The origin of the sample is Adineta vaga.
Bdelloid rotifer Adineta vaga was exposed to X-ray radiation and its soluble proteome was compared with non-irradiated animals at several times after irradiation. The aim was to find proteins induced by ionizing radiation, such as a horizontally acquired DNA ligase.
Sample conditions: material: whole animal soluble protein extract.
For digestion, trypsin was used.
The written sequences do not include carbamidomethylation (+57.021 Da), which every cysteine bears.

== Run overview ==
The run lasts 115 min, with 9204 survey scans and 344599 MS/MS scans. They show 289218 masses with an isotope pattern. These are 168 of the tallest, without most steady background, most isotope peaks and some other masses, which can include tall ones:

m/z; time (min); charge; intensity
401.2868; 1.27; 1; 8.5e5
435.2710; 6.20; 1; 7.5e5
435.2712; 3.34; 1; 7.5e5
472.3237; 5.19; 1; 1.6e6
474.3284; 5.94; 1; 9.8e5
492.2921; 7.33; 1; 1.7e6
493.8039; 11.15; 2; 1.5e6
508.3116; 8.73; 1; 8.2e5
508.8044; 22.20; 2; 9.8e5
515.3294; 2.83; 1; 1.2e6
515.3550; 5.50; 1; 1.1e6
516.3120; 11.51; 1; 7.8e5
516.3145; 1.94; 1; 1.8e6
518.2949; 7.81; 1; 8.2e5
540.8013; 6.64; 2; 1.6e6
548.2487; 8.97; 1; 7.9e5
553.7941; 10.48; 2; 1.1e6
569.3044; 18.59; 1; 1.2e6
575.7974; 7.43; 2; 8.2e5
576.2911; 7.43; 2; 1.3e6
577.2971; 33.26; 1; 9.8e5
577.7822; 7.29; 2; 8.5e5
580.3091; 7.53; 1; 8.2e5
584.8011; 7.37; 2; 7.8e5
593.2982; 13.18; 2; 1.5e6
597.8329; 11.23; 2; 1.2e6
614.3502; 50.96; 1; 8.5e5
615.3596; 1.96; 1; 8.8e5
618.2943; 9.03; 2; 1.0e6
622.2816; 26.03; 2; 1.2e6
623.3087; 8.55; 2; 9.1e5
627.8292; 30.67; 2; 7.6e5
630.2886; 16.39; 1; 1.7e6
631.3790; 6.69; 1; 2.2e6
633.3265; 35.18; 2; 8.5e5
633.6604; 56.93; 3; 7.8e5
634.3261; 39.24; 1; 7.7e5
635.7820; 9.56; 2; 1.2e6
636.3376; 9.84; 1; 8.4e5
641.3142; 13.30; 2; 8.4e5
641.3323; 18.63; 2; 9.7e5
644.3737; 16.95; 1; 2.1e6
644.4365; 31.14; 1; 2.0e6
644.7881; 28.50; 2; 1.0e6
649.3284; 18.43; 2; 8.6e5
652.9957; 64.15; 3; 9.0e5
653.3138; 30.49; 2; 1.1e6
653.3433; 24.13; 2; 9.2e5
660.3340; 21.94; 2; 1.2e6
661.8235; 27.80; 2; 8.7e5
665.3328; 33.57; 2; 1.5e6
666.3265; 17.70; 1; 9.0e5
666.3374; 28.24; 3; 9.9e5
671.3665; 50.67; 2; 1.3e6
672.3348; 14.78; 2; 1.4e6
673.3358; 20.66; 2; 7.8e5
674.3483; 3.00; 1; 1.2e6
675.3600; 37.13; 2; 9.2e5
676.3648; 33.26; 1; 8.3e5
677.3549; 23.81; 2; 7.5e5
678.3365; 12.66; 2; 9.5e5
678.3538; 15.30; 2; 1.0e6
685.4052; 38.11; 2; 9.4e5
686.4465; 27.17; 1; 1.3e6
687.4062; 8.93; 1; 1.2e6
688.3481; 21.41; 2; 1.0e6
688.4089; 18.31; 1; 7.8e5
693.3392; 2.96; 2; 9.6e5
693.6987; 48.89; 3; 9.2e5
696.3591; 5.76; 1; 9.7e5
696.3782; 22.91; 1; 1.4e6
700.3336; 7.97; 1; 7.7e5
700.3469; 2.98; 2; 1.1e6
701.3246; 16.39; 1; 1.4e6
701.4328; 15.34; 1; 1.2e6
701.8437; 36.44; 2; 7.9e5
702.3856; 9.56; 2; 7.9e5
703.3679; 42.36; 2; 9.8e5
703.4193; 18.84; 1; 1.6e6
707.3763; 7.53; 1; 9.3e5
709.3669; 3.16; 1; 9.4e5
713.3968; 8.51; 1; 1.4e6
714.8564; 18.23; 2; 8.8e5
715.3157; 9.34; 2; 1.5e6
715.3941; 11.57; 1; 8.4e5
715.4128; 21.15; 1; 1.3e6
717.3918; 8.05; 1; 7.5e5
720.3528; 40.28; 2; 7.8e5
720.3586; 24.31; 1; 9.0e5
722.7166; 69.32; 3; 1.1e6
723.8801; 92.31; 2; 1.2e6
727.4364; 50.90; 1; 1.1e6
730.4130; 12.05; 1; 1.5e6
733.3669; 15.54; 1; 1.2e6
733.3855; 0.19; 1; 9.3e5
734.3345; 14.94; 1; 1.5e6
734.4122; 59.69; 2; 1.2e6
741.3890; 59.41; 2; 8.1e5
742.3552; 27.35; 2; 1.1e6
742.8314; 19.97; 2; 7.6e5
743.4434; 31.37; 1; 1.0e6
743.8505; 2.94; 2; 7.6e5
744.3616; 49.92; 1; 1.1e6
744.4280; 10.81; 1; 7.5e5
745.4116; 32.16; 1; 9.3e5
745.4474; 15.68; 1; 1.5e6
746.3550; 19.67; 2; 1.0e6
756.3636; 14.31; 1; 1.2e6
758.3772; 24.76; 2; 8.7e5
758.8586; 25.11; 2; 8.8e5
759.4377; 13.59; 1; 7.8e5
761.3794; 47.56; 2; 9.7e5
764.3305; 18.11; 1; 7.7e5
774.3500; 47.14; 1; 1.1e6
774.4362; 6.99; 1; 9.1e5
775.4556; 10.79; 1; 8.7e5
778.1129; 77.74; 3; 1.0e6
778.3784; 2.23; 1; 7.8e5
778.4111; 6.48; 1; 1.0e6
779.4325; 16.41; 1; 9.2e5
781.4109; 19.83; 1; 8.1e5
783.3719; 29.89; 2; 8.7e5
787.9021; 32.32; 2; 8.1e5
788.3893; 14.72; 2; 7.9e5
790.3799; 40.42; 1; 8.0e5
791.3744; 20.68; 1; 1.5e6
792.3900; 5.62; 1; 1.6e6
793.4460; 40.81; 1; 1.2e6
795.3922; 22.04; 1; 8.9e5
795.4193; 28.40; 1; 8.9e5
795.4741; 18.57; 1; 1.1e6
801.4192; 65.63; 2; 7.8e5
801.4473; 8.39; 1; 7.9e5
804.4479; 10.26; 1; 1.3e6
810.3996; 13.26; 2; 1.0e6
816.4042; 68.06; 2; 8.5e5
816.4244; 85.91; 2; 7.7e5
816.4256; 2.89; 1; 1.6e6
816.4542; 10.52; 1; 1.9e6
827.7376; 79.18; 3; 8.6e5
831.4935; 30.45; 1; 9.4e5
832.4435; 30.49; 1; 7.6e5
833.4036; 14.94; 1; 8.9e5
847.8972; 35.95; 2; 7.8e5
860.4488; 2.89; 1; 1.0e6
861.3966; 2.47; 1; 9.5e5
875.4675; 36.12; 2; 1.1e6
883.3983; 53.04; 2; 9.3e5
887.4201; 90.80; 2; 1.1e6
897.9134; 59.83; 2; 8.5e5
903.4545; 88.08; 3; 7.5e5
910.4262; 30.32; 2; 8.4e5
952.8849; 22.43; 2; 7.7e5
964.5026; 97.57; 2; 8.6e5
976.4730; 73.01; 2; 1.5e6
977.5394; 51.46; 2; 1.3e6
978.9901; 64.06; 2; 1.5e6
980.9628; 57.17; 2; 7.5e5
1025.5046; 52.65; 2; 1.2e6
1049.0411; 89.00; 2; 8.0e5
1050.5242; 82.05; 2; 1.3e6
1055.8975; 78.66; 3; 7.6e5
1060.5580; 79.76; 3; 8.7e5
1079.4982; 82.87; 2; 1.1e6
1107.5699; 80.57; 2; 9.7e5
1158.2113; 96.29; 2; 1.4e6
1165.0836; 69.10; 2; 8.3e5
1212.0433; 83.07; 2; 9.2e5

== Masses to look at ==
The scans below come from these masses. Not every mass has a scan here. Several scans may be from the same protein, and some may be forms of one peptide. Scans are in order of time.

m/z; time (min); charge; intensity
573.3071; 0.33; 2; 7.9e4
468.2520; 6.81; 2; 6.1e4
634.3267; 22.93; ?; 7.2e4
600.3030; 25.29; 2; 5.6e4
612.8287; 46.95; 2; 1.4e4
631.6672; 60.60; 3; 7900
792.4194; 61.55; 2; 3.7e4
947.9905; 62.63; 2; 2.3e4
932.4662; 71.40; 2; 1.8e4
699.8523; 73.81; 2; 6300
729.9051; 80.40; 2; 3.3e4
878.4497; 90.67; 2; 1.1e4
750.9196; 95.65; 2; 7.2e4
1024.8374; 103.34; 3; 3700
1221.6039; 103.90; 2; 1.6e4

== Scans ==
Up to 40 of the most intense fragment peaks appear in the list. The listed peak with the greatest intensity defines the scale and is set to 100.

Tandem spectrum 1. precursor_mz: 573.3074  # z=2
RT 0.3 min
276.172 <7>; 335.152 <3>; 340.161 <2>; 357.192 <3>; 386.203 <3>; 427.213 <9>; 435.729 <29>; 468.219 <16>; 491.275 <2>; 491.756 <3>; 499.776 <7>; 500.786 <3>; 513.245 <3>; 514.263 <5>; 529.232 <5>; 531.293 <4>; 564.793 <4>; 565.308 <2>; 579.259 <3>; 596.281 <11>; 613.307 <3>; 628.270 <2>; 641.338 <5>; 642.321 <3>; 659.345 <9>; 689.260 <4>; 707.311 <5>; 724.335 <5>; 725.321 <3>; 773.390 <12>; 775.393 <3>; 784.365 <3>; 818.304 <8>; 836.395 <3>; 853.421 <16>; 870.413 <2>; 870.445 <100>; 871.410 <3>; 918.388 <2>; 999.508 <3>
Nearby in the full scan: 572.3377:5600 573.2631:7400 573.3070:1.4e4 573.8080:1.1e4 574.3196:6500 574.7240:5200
Best candidate: FKPNQQQQK (prob. 0.99)
Interpreted peaks: 531.293 (y_4) | 659.345 (y_5 +Q) | 773.390 (y_6 +N) | 870.445 (y_7 +P) | 435.729 (y_7²⁺) | 499.776 (y_8²⁺ +K) | 276.172 (b_2 +FK) | 999.508 (b_8) | 386.203 (y_3-NH3) | 514.263 (y_4-NH3) | 642.321 (y_5-NH3) | 853.421 (b_7-H2O) | 427.213 (b_7-H2O²⁺) | 564.793 (p-NH3²⁺) | 340.161 (internal PNQ) | 468.219 (internal PNQQ) | 513.245 (internal QQQQ) | 596.281 (internal PNQQQ)

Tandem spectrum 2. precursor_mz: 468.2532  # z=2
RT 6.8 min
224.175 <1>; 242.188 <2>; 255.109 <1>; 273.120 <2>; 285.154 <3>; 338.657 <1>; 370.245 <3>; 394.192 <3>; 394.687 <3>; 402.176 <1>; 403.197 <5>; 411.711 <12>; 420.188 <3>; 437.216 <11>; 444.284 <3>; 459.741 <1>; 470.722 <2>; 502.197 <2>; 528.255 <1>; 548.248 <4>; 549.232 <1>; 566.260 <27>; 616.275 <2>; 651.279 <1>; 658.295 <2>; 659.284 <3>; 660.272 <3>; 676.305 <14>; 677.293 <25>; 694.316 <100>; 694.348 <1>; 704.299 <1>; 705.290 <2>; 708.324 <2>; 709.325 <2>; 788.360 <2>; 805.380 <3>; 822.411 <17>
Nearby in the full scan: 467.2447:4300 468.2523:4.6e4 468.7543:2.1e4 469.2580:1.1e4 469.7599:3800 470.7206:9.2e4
Best candidate: LKQEFDR (prob. 0.90)
Interpreted peaks: 437.216 (y_3 +FDR) | 566.260 (y_4 +E) | 694.316 (y_5 +Q) | 822.411 (y_6 +K) | 411.711 (y_6²⁺) | 242.188 (b_2 +LK) | 370.245 (b_3 +Q) | 273.120 (y_2-NH3) | 420.188 (y_3-NH3) | 548.248 (y_4-H2O) | 549.232 (y_4-NH3) | 676.305 (y_5-H2O) | 677.293 (y_5-NH3) | 338.657 (y_5-H2O²⁺) | 805.380 (y_6-NH3) | 403.197 (y_6-NH3²⁺) | 224.175 (b_2-H2O) | 459.741 (p-NH3²⁺)

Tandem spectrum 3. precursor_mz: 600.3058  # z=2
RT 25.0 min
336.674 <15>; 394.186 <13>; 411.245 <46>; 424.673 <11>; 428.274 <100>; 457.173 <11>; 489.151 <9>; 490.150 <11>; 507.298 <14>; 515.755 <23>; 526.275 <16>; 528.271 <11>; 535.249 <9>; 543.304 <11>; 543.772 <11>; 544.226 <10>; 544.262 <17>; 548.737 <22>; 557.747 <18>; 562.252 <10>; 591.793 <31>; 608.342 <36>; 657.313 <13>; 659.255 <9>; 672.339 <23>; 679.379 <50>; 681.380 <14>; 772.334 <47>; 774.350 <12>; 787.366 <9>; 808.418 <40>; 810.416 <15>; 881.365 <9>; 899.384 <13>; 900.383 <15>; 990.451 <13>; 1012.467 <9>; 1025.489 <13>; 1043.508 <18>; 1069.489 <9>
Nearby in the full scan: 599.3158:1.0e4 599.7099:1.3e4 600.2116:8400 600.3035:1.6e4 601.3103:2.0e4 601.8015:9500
Best candidate: LGIEDEDPRR (prob. 0.99)
Interpreted peaks: 428.274 (y_3 +PRR) | 543.304 (y_4 +D) | 672.339 (y_5 +E) | 336.674 (y_5²⁺) | 787.366 (y_6 +D) | 394.186 (y_6²⁺) | 543.772 (y_9²⁺ +GIE) | 528.271 (b_5) | 657.313 (b_6 +E) | 772.334 (b_7 +D) | 1025.489 (b_9 +PR) | 411.245 (y_3-NH3) | 526.275 (y_4-NH3) | 899.384 (y_7-NH3) | 1012.467 (y_8-NH3) | 1069.489 (y_9-NH3) | 535.249 (y_9-NH3²⁺) | 591.793 (p-NH3²⁺) | 900.383 (y_7-NH3 isotope)

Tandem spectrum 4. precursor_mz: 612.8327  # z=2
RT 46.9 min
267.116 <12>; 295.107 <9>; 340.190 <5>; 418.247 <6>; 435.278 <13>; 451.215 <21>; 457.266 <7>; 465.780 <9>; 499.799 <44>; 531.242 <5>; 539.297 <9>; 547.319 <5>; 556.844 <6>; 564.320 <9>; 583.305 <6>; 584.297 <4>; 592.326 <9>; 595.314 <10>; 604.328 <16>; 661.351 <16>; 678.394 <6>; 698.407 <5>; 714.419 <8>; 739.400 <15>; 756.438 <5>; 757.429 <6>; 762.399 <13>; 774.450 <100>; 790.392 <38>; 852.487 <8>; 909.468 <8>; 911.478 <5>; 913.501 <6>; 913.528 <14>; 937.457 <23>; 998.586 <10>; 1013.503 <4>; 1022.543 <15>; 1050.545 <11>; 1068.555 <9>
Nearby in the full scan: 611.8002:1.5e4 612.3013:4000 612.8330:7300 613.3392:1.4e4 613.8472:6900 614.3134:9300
Best candidate: MYRPIEFLR (prob. 0.65) / MYRPIEFIR (prob. 0.35)
The sequence fits with Ile and with Leu.
Interpreted peaks for the first candidate: 435.278 (y_3 +FLR) | 564.320 (y_4 +E) | 774.450 (y_6 +PI) | 465.780 (y_7²⁺ +R) | 547.319 (y_8²⁺ +Y) | 295.107 (b_2 +MY) | 451.215 (b_3 +R) | 661.351 (b_5 +PI) | 790.392 (b_6 +E) | 937.457 (b_7 +F) | 1050.545 (b_8 +L) | 418.247 (y_3-NH3) | 756.438 (y_6-H2O) | 757.429 (y_6-NH3) | 913.528 (y_7-NH3) | 457.266 (y_7-NH3²⁺) | 531.242 (b_4-NH3) | 267.116 (a_2) | 762.399 (a_6) | 909.468 (a_7) | 604.328 (p-NH3²⁺) | 340.190 (internal PIE)

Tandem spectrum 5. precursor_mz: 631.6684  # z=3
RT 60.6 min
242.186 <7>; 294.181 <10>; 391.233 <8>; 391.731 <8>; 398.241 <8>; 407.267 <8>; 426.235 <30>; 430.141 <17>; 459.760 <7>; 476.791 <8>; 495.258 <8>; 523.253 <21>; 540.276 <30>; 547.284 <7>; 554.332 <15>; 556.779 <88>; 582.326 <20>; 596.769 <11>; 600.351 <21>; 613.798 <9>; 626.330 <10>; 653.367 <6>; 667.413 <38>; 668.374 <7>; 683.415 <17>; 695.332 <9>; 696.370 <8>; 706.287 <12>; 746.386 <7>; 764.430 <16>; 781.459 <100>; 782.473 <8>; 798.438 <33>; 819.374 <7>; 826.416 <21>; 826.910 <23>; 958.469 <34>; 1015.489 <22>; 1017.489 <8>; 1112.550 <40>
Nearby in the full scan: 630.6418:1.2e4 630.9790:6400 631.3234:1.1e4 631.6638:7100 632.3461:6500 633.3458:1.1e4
Best candidate: LKPASGLNPGCDYLLFK (prob. 0.99)
Interpreted peaks: 294.181 (y_2 +FK) | 407.267 (y_3 +L) | 683.415 (y_5 +YL) | 798.438 (y_6 +D) | 958.469 (y_7 +C) | 1015.489 (y_8 +G) | 1112.550 (y_9 +P) | 556.779 (y_9²⁺) | 613.798 (y_10²⁺ +N) | 826.416 (y_15²⁺) | 242.186 (b_2 +LK) | 554.332 (b_6) | 667.413 (b_7 +L) | 781.459 (b_8 +N) | 391.233 (b_8²⁺) | 764.430 (b_8-NH3) | 459.760 (b_10-NH3²⁺) | 426.235 (internal PASGL) | 430.141 (internal PGCD) | 540.276 (internal PASGLN) | 706.287 (internal PGCDYL) | 826.910 (y_15²⁺ isotope)

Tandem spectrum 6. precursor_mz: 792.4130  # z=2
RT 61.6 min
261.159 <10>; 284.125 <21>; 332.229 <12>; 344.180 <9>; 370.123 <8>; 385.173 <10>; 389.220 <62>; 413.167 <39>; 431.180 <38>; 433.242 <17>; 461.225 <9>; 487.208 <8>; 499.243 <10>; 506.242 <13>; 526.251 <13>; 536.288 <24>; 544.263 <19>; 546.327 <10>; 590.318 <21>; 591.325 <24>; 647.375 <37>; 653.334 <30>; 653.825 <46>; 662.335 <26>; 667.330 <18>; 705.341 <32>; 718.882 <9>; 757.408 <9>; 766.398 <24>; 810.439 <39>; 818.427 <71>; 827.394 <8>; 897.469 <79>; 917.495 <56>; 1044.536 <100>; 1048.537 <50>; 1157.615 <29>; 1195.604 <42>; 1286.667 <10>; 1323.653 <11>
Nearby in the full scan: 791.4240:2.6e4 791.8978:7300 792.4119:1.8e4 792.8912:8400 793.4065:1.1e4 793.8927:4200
Best candidate: FIQFMVLDEEKGK (prob. 0.99)
Interpreted peaks: 332.229 (y_3 +KGK) | 590.318 (y_5 +EE) | 705.341 (y_6 +D) | 818.427 (y_7 +L) | 917.495 (y_8 +V) | 1048.537 (y_9 +M) | 1195.604 (y_10 +F) | 1323.653 (y_11 +Q) | 662.335 (y_11²⁺) | 718.882 (y_12²⁺ +I) | 261.159 (b_2 +FI) | 389.220 (b_3 +Q) | 536.288 (b_4 +F) | 667.330 (b_5 +M) | 766.398 (b_6 +V) | 653.334 (y_11-H2O²⁺) | 653.825 (y_11-NH3²⁺) | 506.242 (internal QFMV)

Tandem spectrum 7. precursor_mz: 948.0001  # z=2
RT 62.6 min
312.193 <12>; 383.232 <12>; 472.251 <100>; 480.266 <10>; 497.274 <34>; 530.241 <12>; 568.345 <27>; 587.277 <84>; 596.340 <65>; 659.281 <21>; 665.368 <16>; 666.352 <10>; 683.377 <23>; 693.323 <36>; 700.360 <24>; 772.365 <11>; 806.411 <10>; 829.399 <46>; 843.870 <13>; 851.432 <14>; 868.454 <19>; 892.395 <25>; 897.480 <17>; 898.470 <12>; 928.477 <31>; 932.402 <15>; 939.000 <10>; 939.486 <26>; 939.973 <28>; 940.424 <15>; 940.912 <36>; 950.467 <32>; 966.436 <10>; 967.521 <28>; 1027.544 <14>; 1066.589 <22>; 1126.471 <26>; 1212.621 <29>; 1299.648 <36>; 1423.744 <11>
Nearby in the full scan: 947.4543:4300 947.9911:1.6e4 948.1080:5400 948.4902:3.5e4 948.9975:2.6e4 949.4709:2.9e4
Best candidate: TPLANVSGQVVEIDPEAR (prob. 0.99)
Interpreted peaks: 472.251 (y_4) | 587.277 (y_5 +D) | 700.360 (y_6 +I) | 829.399 (y_7 +E) | 928.477 (y_8 +V) | 1027.544 (y_9 +V) | 1212.621 (y_11 +GQ) | 1299.648 (y_12 +S) | 897.480 (y_17²⁺) | 312.193 (b_3 +TPL) | 383.232 (b_4 +A) | 497.274 (b_5 +N) | 596.340 (b_6 +V) | 683.377 (b_7 +S) | 868.454 (b_9 +GQ) | 967.521 (b_10 +V) | 1066.589 (b_11 +V) | 1423.744 (b_14 +EID) | 665.368 (b_7-H2O) | 666.352 (b_7-NH3) | 851.432 (b_9-NH3) | 568.345 (a_6) | 939.000 (p-H2O²⁺) | 939.486 (p-NH3²⁺)

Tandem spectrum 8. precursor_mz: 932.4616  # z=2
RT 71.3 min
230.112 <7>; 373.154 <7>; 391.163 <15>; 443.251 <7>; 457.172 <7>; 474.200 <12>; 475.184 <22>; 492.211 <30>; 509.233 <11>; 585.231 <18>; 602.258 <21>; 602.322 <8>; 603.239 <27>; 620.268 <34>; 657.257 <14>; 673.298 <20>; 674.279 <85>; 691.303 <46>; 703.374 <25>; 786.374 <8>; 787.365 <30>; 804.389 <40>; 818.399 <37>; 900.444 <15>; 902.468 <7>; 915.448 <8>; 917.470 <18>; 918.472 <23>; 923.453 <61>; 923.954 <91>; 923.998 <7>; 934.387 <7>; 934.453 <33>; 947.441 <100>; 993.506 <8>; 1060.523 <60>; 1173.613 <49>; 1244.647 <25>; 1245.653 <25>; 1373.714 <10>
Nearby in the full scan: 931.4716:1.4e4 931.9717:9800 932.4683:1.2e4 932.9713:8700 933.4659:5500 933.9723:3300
Best candidate: unknown

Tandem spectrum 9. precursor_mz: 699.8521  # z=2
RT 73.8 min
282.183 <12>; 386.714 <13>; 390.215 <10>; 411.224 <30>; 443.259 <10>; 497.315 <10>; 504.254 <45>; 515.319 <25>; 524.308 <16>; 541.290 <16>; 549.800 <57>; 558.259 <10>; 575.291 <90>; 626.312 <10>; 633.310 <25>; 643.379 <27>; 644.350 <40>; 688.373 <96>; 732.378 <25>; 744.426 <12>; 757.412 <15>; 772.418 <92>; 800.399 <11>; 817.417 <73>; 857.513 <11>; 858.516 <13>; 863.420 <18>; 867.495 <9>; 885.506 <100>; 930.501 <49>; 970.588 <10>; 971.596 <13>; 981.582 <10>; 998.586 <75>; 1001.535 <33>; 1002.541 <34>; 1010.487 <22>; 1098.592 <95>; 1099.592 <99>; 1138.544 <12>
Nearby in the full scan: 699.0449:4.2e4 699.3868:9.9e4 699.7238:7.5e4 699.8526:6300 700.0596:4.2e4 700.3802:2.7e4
Against scan 6, the neutral mass is about 185.12 Da lighter. Shifted by that mass: that scan's y_7 to 633.310 (y_5 here), y_8 to 732.378 (y_6 here), y_9 to 863.420 (y_7 here), y_10 to 1010.487 (y_8 here), y_11 to 1138.544 (y_9 here).
Best candidate: FIQFMVLDEEK (prob. 0.90)
Interpreted peaks: 633.310 (y_5) | 732.378 (y_6 +V) | 863.420 (y_7 +M) | 1010.487 (y_8 +F) | 1138.544 (y_9 +Q)
Probable second peptide in the scan: KLSSVQELIPALELANSQR (3+, m/z 699.39): 504.254 (y_4) | 515.319 (b_5) | 575.291 (y_5) | 643.379 (b_6) | 688.373 (y_6) | 772.418 (b_7) | 817.417 (y_7) | 885.506 (b_8) | 930.501 (y_8) | 998.586 (b_9) | 1001.535 (y_9) | 1098.592 (y_10)

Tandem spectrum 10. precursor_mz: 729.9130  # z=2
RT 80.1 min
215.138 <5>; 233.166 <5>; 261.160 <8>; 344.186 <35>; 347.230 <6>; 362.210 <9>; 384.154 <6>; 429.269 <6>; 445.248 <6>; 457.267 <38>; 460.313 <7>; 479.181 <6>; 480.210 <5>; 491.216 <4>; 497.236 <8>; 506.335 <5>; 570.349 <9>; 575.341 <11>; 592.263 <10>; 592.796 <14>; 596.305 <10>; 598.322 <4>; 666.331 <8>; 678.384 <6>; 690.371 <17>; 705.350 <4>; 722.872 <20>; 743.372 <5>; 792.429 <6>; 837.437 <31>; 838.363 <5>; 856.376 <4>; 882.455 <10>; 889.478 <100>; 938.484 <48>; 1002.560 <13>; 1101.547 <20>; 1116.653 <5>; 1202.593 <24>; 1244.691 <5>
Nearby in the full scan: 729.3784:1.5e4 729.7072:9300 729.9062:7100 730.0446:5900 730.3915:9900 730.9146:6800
Best candidate: TLELIPNGDLVFK (prob. 0.99)
Interpreted peaks: 506.335 (y_4) | 678.384 (y_6 +GD) | 792.429 (y_7 +N) | 889.478 (y_8 +P) | 445.248 (y_8²⁺) | 1002.560 (y_9 +I) | 1244.691 (y_11 +EL) | 215.138 (b_2 +TL) | 344.186 (b_3 +E) | 457.267 (b_4 +L) | 570.349 (b_5 +I) | 429.269 (a_4) | 384.154 (internal PNGD) | 497.236 (internal PNGDL) | 596.305 (internal PNGDLV)

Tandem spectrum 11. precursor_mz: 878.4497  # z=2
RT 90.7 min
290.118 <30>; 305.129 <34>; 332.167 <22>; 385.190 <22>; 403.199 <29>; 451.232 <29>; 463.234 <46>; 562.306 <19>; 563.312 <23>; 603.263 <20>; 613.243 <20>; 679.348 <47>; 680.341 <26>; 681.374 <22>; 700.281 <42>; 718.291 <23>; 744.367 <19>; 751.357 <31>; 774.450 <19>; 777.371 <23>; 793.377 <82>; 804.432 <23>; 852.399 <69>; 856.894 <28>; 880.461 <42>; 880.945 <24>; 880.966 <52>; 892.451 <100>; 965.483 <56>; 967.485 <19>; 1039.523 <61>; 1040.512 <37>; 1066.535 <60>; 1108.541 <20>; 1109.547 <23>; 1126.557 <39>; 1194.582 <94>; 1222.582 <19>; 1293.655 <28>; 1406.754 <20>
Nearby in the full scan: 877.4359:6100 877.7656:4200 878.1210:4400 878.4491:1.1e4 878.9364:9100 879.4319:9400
Best candidate: WYLVQTLTNFEWR (prob. 0.99)
Interpreted peaks: 751.357 (y_5) | 852.399 (y_6 +T) | 965.483 (y_7 +L) | 1066.535 (y_8 +T) | 1194.582 (y_9 +Q) | 1293.655 (y_10 +V) | 1406.754 (y_11 +L) | 463.234 (b_3 +WYL) | 562.306 (b_4 +V)

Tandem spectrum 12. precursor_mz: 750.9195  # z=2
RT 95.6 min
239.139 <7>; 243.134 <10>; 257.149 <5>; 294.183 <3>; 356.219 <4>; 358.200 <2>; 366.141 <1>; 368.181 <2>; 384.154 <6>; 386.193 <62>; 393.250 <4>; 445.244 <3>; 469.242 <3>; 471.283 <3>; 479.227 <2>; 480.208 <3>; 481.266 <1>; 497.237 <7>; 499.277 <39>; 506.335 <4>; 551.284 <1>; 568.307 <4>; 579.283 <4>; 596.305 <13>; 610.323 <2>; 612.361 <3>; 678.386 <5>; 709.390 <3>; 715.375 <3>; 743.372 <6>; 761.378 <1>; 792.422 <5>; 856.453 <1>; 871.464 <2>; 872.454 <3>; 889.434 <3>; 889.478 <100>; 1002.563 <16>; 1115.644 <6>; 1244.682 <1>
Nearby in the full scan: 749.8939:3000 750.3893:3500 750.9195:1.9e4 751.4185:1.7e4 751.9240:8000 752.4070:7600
Compared with scan 10, the neutral mass is about 42.01 Da heavier. Recurring here: scan 10's y_4, y_6, y_7, y_8, y_8²⁺, y_9 and y_11. Shifted by that mass: that scan's b_2 to 257.149, b_3 to 386.193, b_4 to 499.277, b_5 to 612.361.
Best candidate: (+42.01)-TLELIPNGDLVFK (prob. 0.99)
Interpreted peaks: 294.183 (y_2 +FK) | 393.250 (y_3 +V) | 506.335 (y_4 +L) | 678.386 (y_6 +GD) | 792.422 (y_7 +N) | 889.478 (y_8 +P) | 445.244 (y_8²⁺) | 1002.563 (y_9 +I) | 1115.644 (y_10 +L) | 1244.682 (y_11 +E) | 257.149 (b_2 +(+42.01)-TL) | 386.193 (b_3 +E) | 499.277 (b_4 +L) | 612.361 (b_5 +I) | 871.464 (y_8-H2O) | 872.454 (y_8-NH3) | 239.139 (b_2-H2O) | 368.181 (b_3-H2O) | 481.266 (b_4-H2O) | 358.200 (a_3) | 471.283 (a_4) | 243.134 (internal LE) | 356.219 (internal LEL) | 384.154 (internal PNGD) | 497.237 (internal PNGDL) | 596.305 (internal PNGDLV)

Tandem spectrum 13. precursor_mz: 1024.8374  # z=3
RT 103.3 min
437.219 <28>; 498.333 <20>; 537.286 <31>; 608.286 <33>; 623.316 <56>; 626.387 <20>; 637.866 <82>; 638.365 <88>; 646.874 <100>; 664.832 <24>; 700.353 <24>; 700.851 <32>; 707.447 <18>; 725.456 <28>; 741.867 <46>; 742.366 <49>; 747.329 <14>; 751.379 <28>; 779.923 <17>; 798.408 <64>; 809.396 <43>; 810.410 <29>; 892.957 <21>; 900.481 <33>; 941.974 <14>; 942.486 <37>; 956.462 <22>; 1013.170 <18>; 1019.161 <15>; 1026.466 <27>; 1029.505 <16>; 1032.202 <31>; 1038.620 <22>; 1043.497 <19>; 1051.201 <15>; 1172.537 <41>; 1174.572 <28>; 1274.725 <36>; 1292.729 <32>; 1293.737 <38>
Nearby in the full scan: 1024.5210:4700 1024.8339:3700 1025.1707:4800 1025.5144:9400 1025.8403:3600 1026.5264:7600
Best candidate: NSDWKDNLIELATISTVESFWSVFDR (prob. 0.90)
Interpreted peaks: 437.219 (y_3 +FDR) | 623.316 (y_5 +SV) | 809.396 (y_6 +W) | 956.462 (y_7 +F) | 1043.497 (y_8 +S) | 1172.537 (y_9 +E) | 608.286 (b_10²⁺) | 664.832 (b_11²⁺ +L) | 700.353 (b_12²⁺ +A) | 1026.466 (y_8-NH3) | 741.867 (b_13-H2O²⁺) | 742.366 (b_13-NH3²⁺) | 798.408 (b_14-H2O²⁺) | 941.974 (b_17-H2O²⁺) | 942.486 (b_17-NH3²⁺) | 1019.161 (p-NH3³⁺) | 700.851 (b_12²⁺ isotope)

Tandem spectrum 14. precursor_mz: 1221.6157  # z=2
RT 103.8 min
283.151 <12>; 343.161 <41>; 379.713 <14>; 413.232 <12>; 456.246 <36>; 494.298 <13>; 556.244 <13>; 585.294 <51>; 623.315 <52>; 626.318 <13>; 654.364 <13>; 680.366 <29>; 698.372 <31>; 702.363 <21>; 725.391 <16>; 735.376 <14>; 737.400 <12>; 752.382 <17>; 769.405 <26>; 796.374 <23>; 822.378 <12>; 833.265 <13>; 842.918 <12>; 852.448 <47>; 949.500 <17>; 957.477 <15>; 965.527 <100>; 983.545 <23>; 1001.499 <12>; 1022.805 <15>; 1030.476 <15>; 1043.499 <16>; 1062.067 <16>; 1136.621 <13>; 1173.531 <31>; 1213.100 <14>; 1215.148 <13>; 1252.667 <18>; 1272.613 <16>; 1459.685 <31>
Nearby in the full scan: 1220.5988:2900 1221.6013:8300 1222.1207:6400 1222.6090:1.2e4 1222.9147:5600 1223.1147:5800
Best candidate: DNLIELATISTVESFWSVFDR (prob. 0.90)
Interpreted peaks: 623.315 (y_5) | 1043.499 (y_8 +SFW) | 1459.685 (y_12) | 343.161 (b_3 +DNL) | 456.246 (b_4 +I) | 585.294 (b_5 +E) | 698.372 (b_6 +L) | 769.405 (b_7 +A) | 983.545 (b_9 +TI) | 680.366 (b_6-H2O) | 752.382 (b_7-NH3) | 852.448 (b_8-H2O) | 965.527 (b_9-H2O) | 1252.667 (b_12-H2O) | 1213.100 (p-NH3²⁺)

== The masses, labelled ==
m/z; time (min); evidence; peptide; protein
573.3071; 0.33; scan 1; FKPNQQQQK; MSP domain-containing protein (A0A815N8U8)
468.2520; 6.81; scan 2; LKQEFDR; MSP domain-containing protein (A0A815N8U8)
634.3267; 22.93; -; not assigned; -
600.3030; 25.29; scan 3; LGIEDEDPRR; Proteasome activator complex subunit 4 (A0A813UFQ1)
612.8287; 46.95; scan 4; MYRPIEFLR (I or L uncertain); Proteasome activator complex subunit 4 (A0A813UFQ1)
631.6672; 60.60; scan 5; LKPASGLNPGCDYLLFK; Translation initiation factor eIF-4E (B2ZF84)
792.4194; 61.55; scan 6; FIQFMVLDEEKGK; Proteasome activator complex subunit 4 (A0A813UFQ1)
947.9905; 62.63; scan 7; TPLANVSGQVVEIDPEAR; Proteasome activator complex subunit 4 (A0A813UFQ1)
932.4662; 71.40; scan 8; not assigned; -
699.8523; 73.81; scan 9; FIQFMVLDEEK; Proteasome activator complex subunit 4 (A0A813UFQ1)
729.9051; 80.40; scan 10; TLELIPNGDLVFK; MSP domain-containing protein (A0A815N8U8)
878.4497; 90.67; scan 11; WYLVQTLTNFEWR; Proteasome activator complex subunit 4 (A0A813UFQ1)
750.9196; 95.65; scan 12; (+42.01)-TLELIPNGDLVFK; MSP domain-containing protein (A0A815N8U8)
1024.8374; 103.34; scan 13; NSDWKDNLIELATISTVESFWSVFDR; Translation initiation factor eIF-4E (B2ZF84)
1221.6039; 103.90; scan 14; DNLIELATISTVESFWSVFDR; Translation initiation factor eIF-4E (B2ZF84)

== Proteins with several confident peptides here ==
- Scans 1, 2, 10 and 12: 3 peptides of MSP domain-containing protein (EDS130_LOCUS25697, A0A815N8U8, Adineta ricciae). These scans cover residues 2-14, 202-208 and 243-251 of its 288 residues.
- Scans 3, 4, 6, 7, 9 and 11: 6 peptides of Proteasome activator complex subunit 4 (EDS130_LOCUS6223, A0A813UFQ1, Adineta ricciae). These scans cover residues 1307-1319, 1419-1437, 1455-1467 and 1540-1557 of its 1822 residues.
- Scans 5, 13 and 14: 3 peptides of Translation initiation factor eIF-4E (B2ZF84, Adineta vaga). These scans cover residues 97-139 of its 292 residues.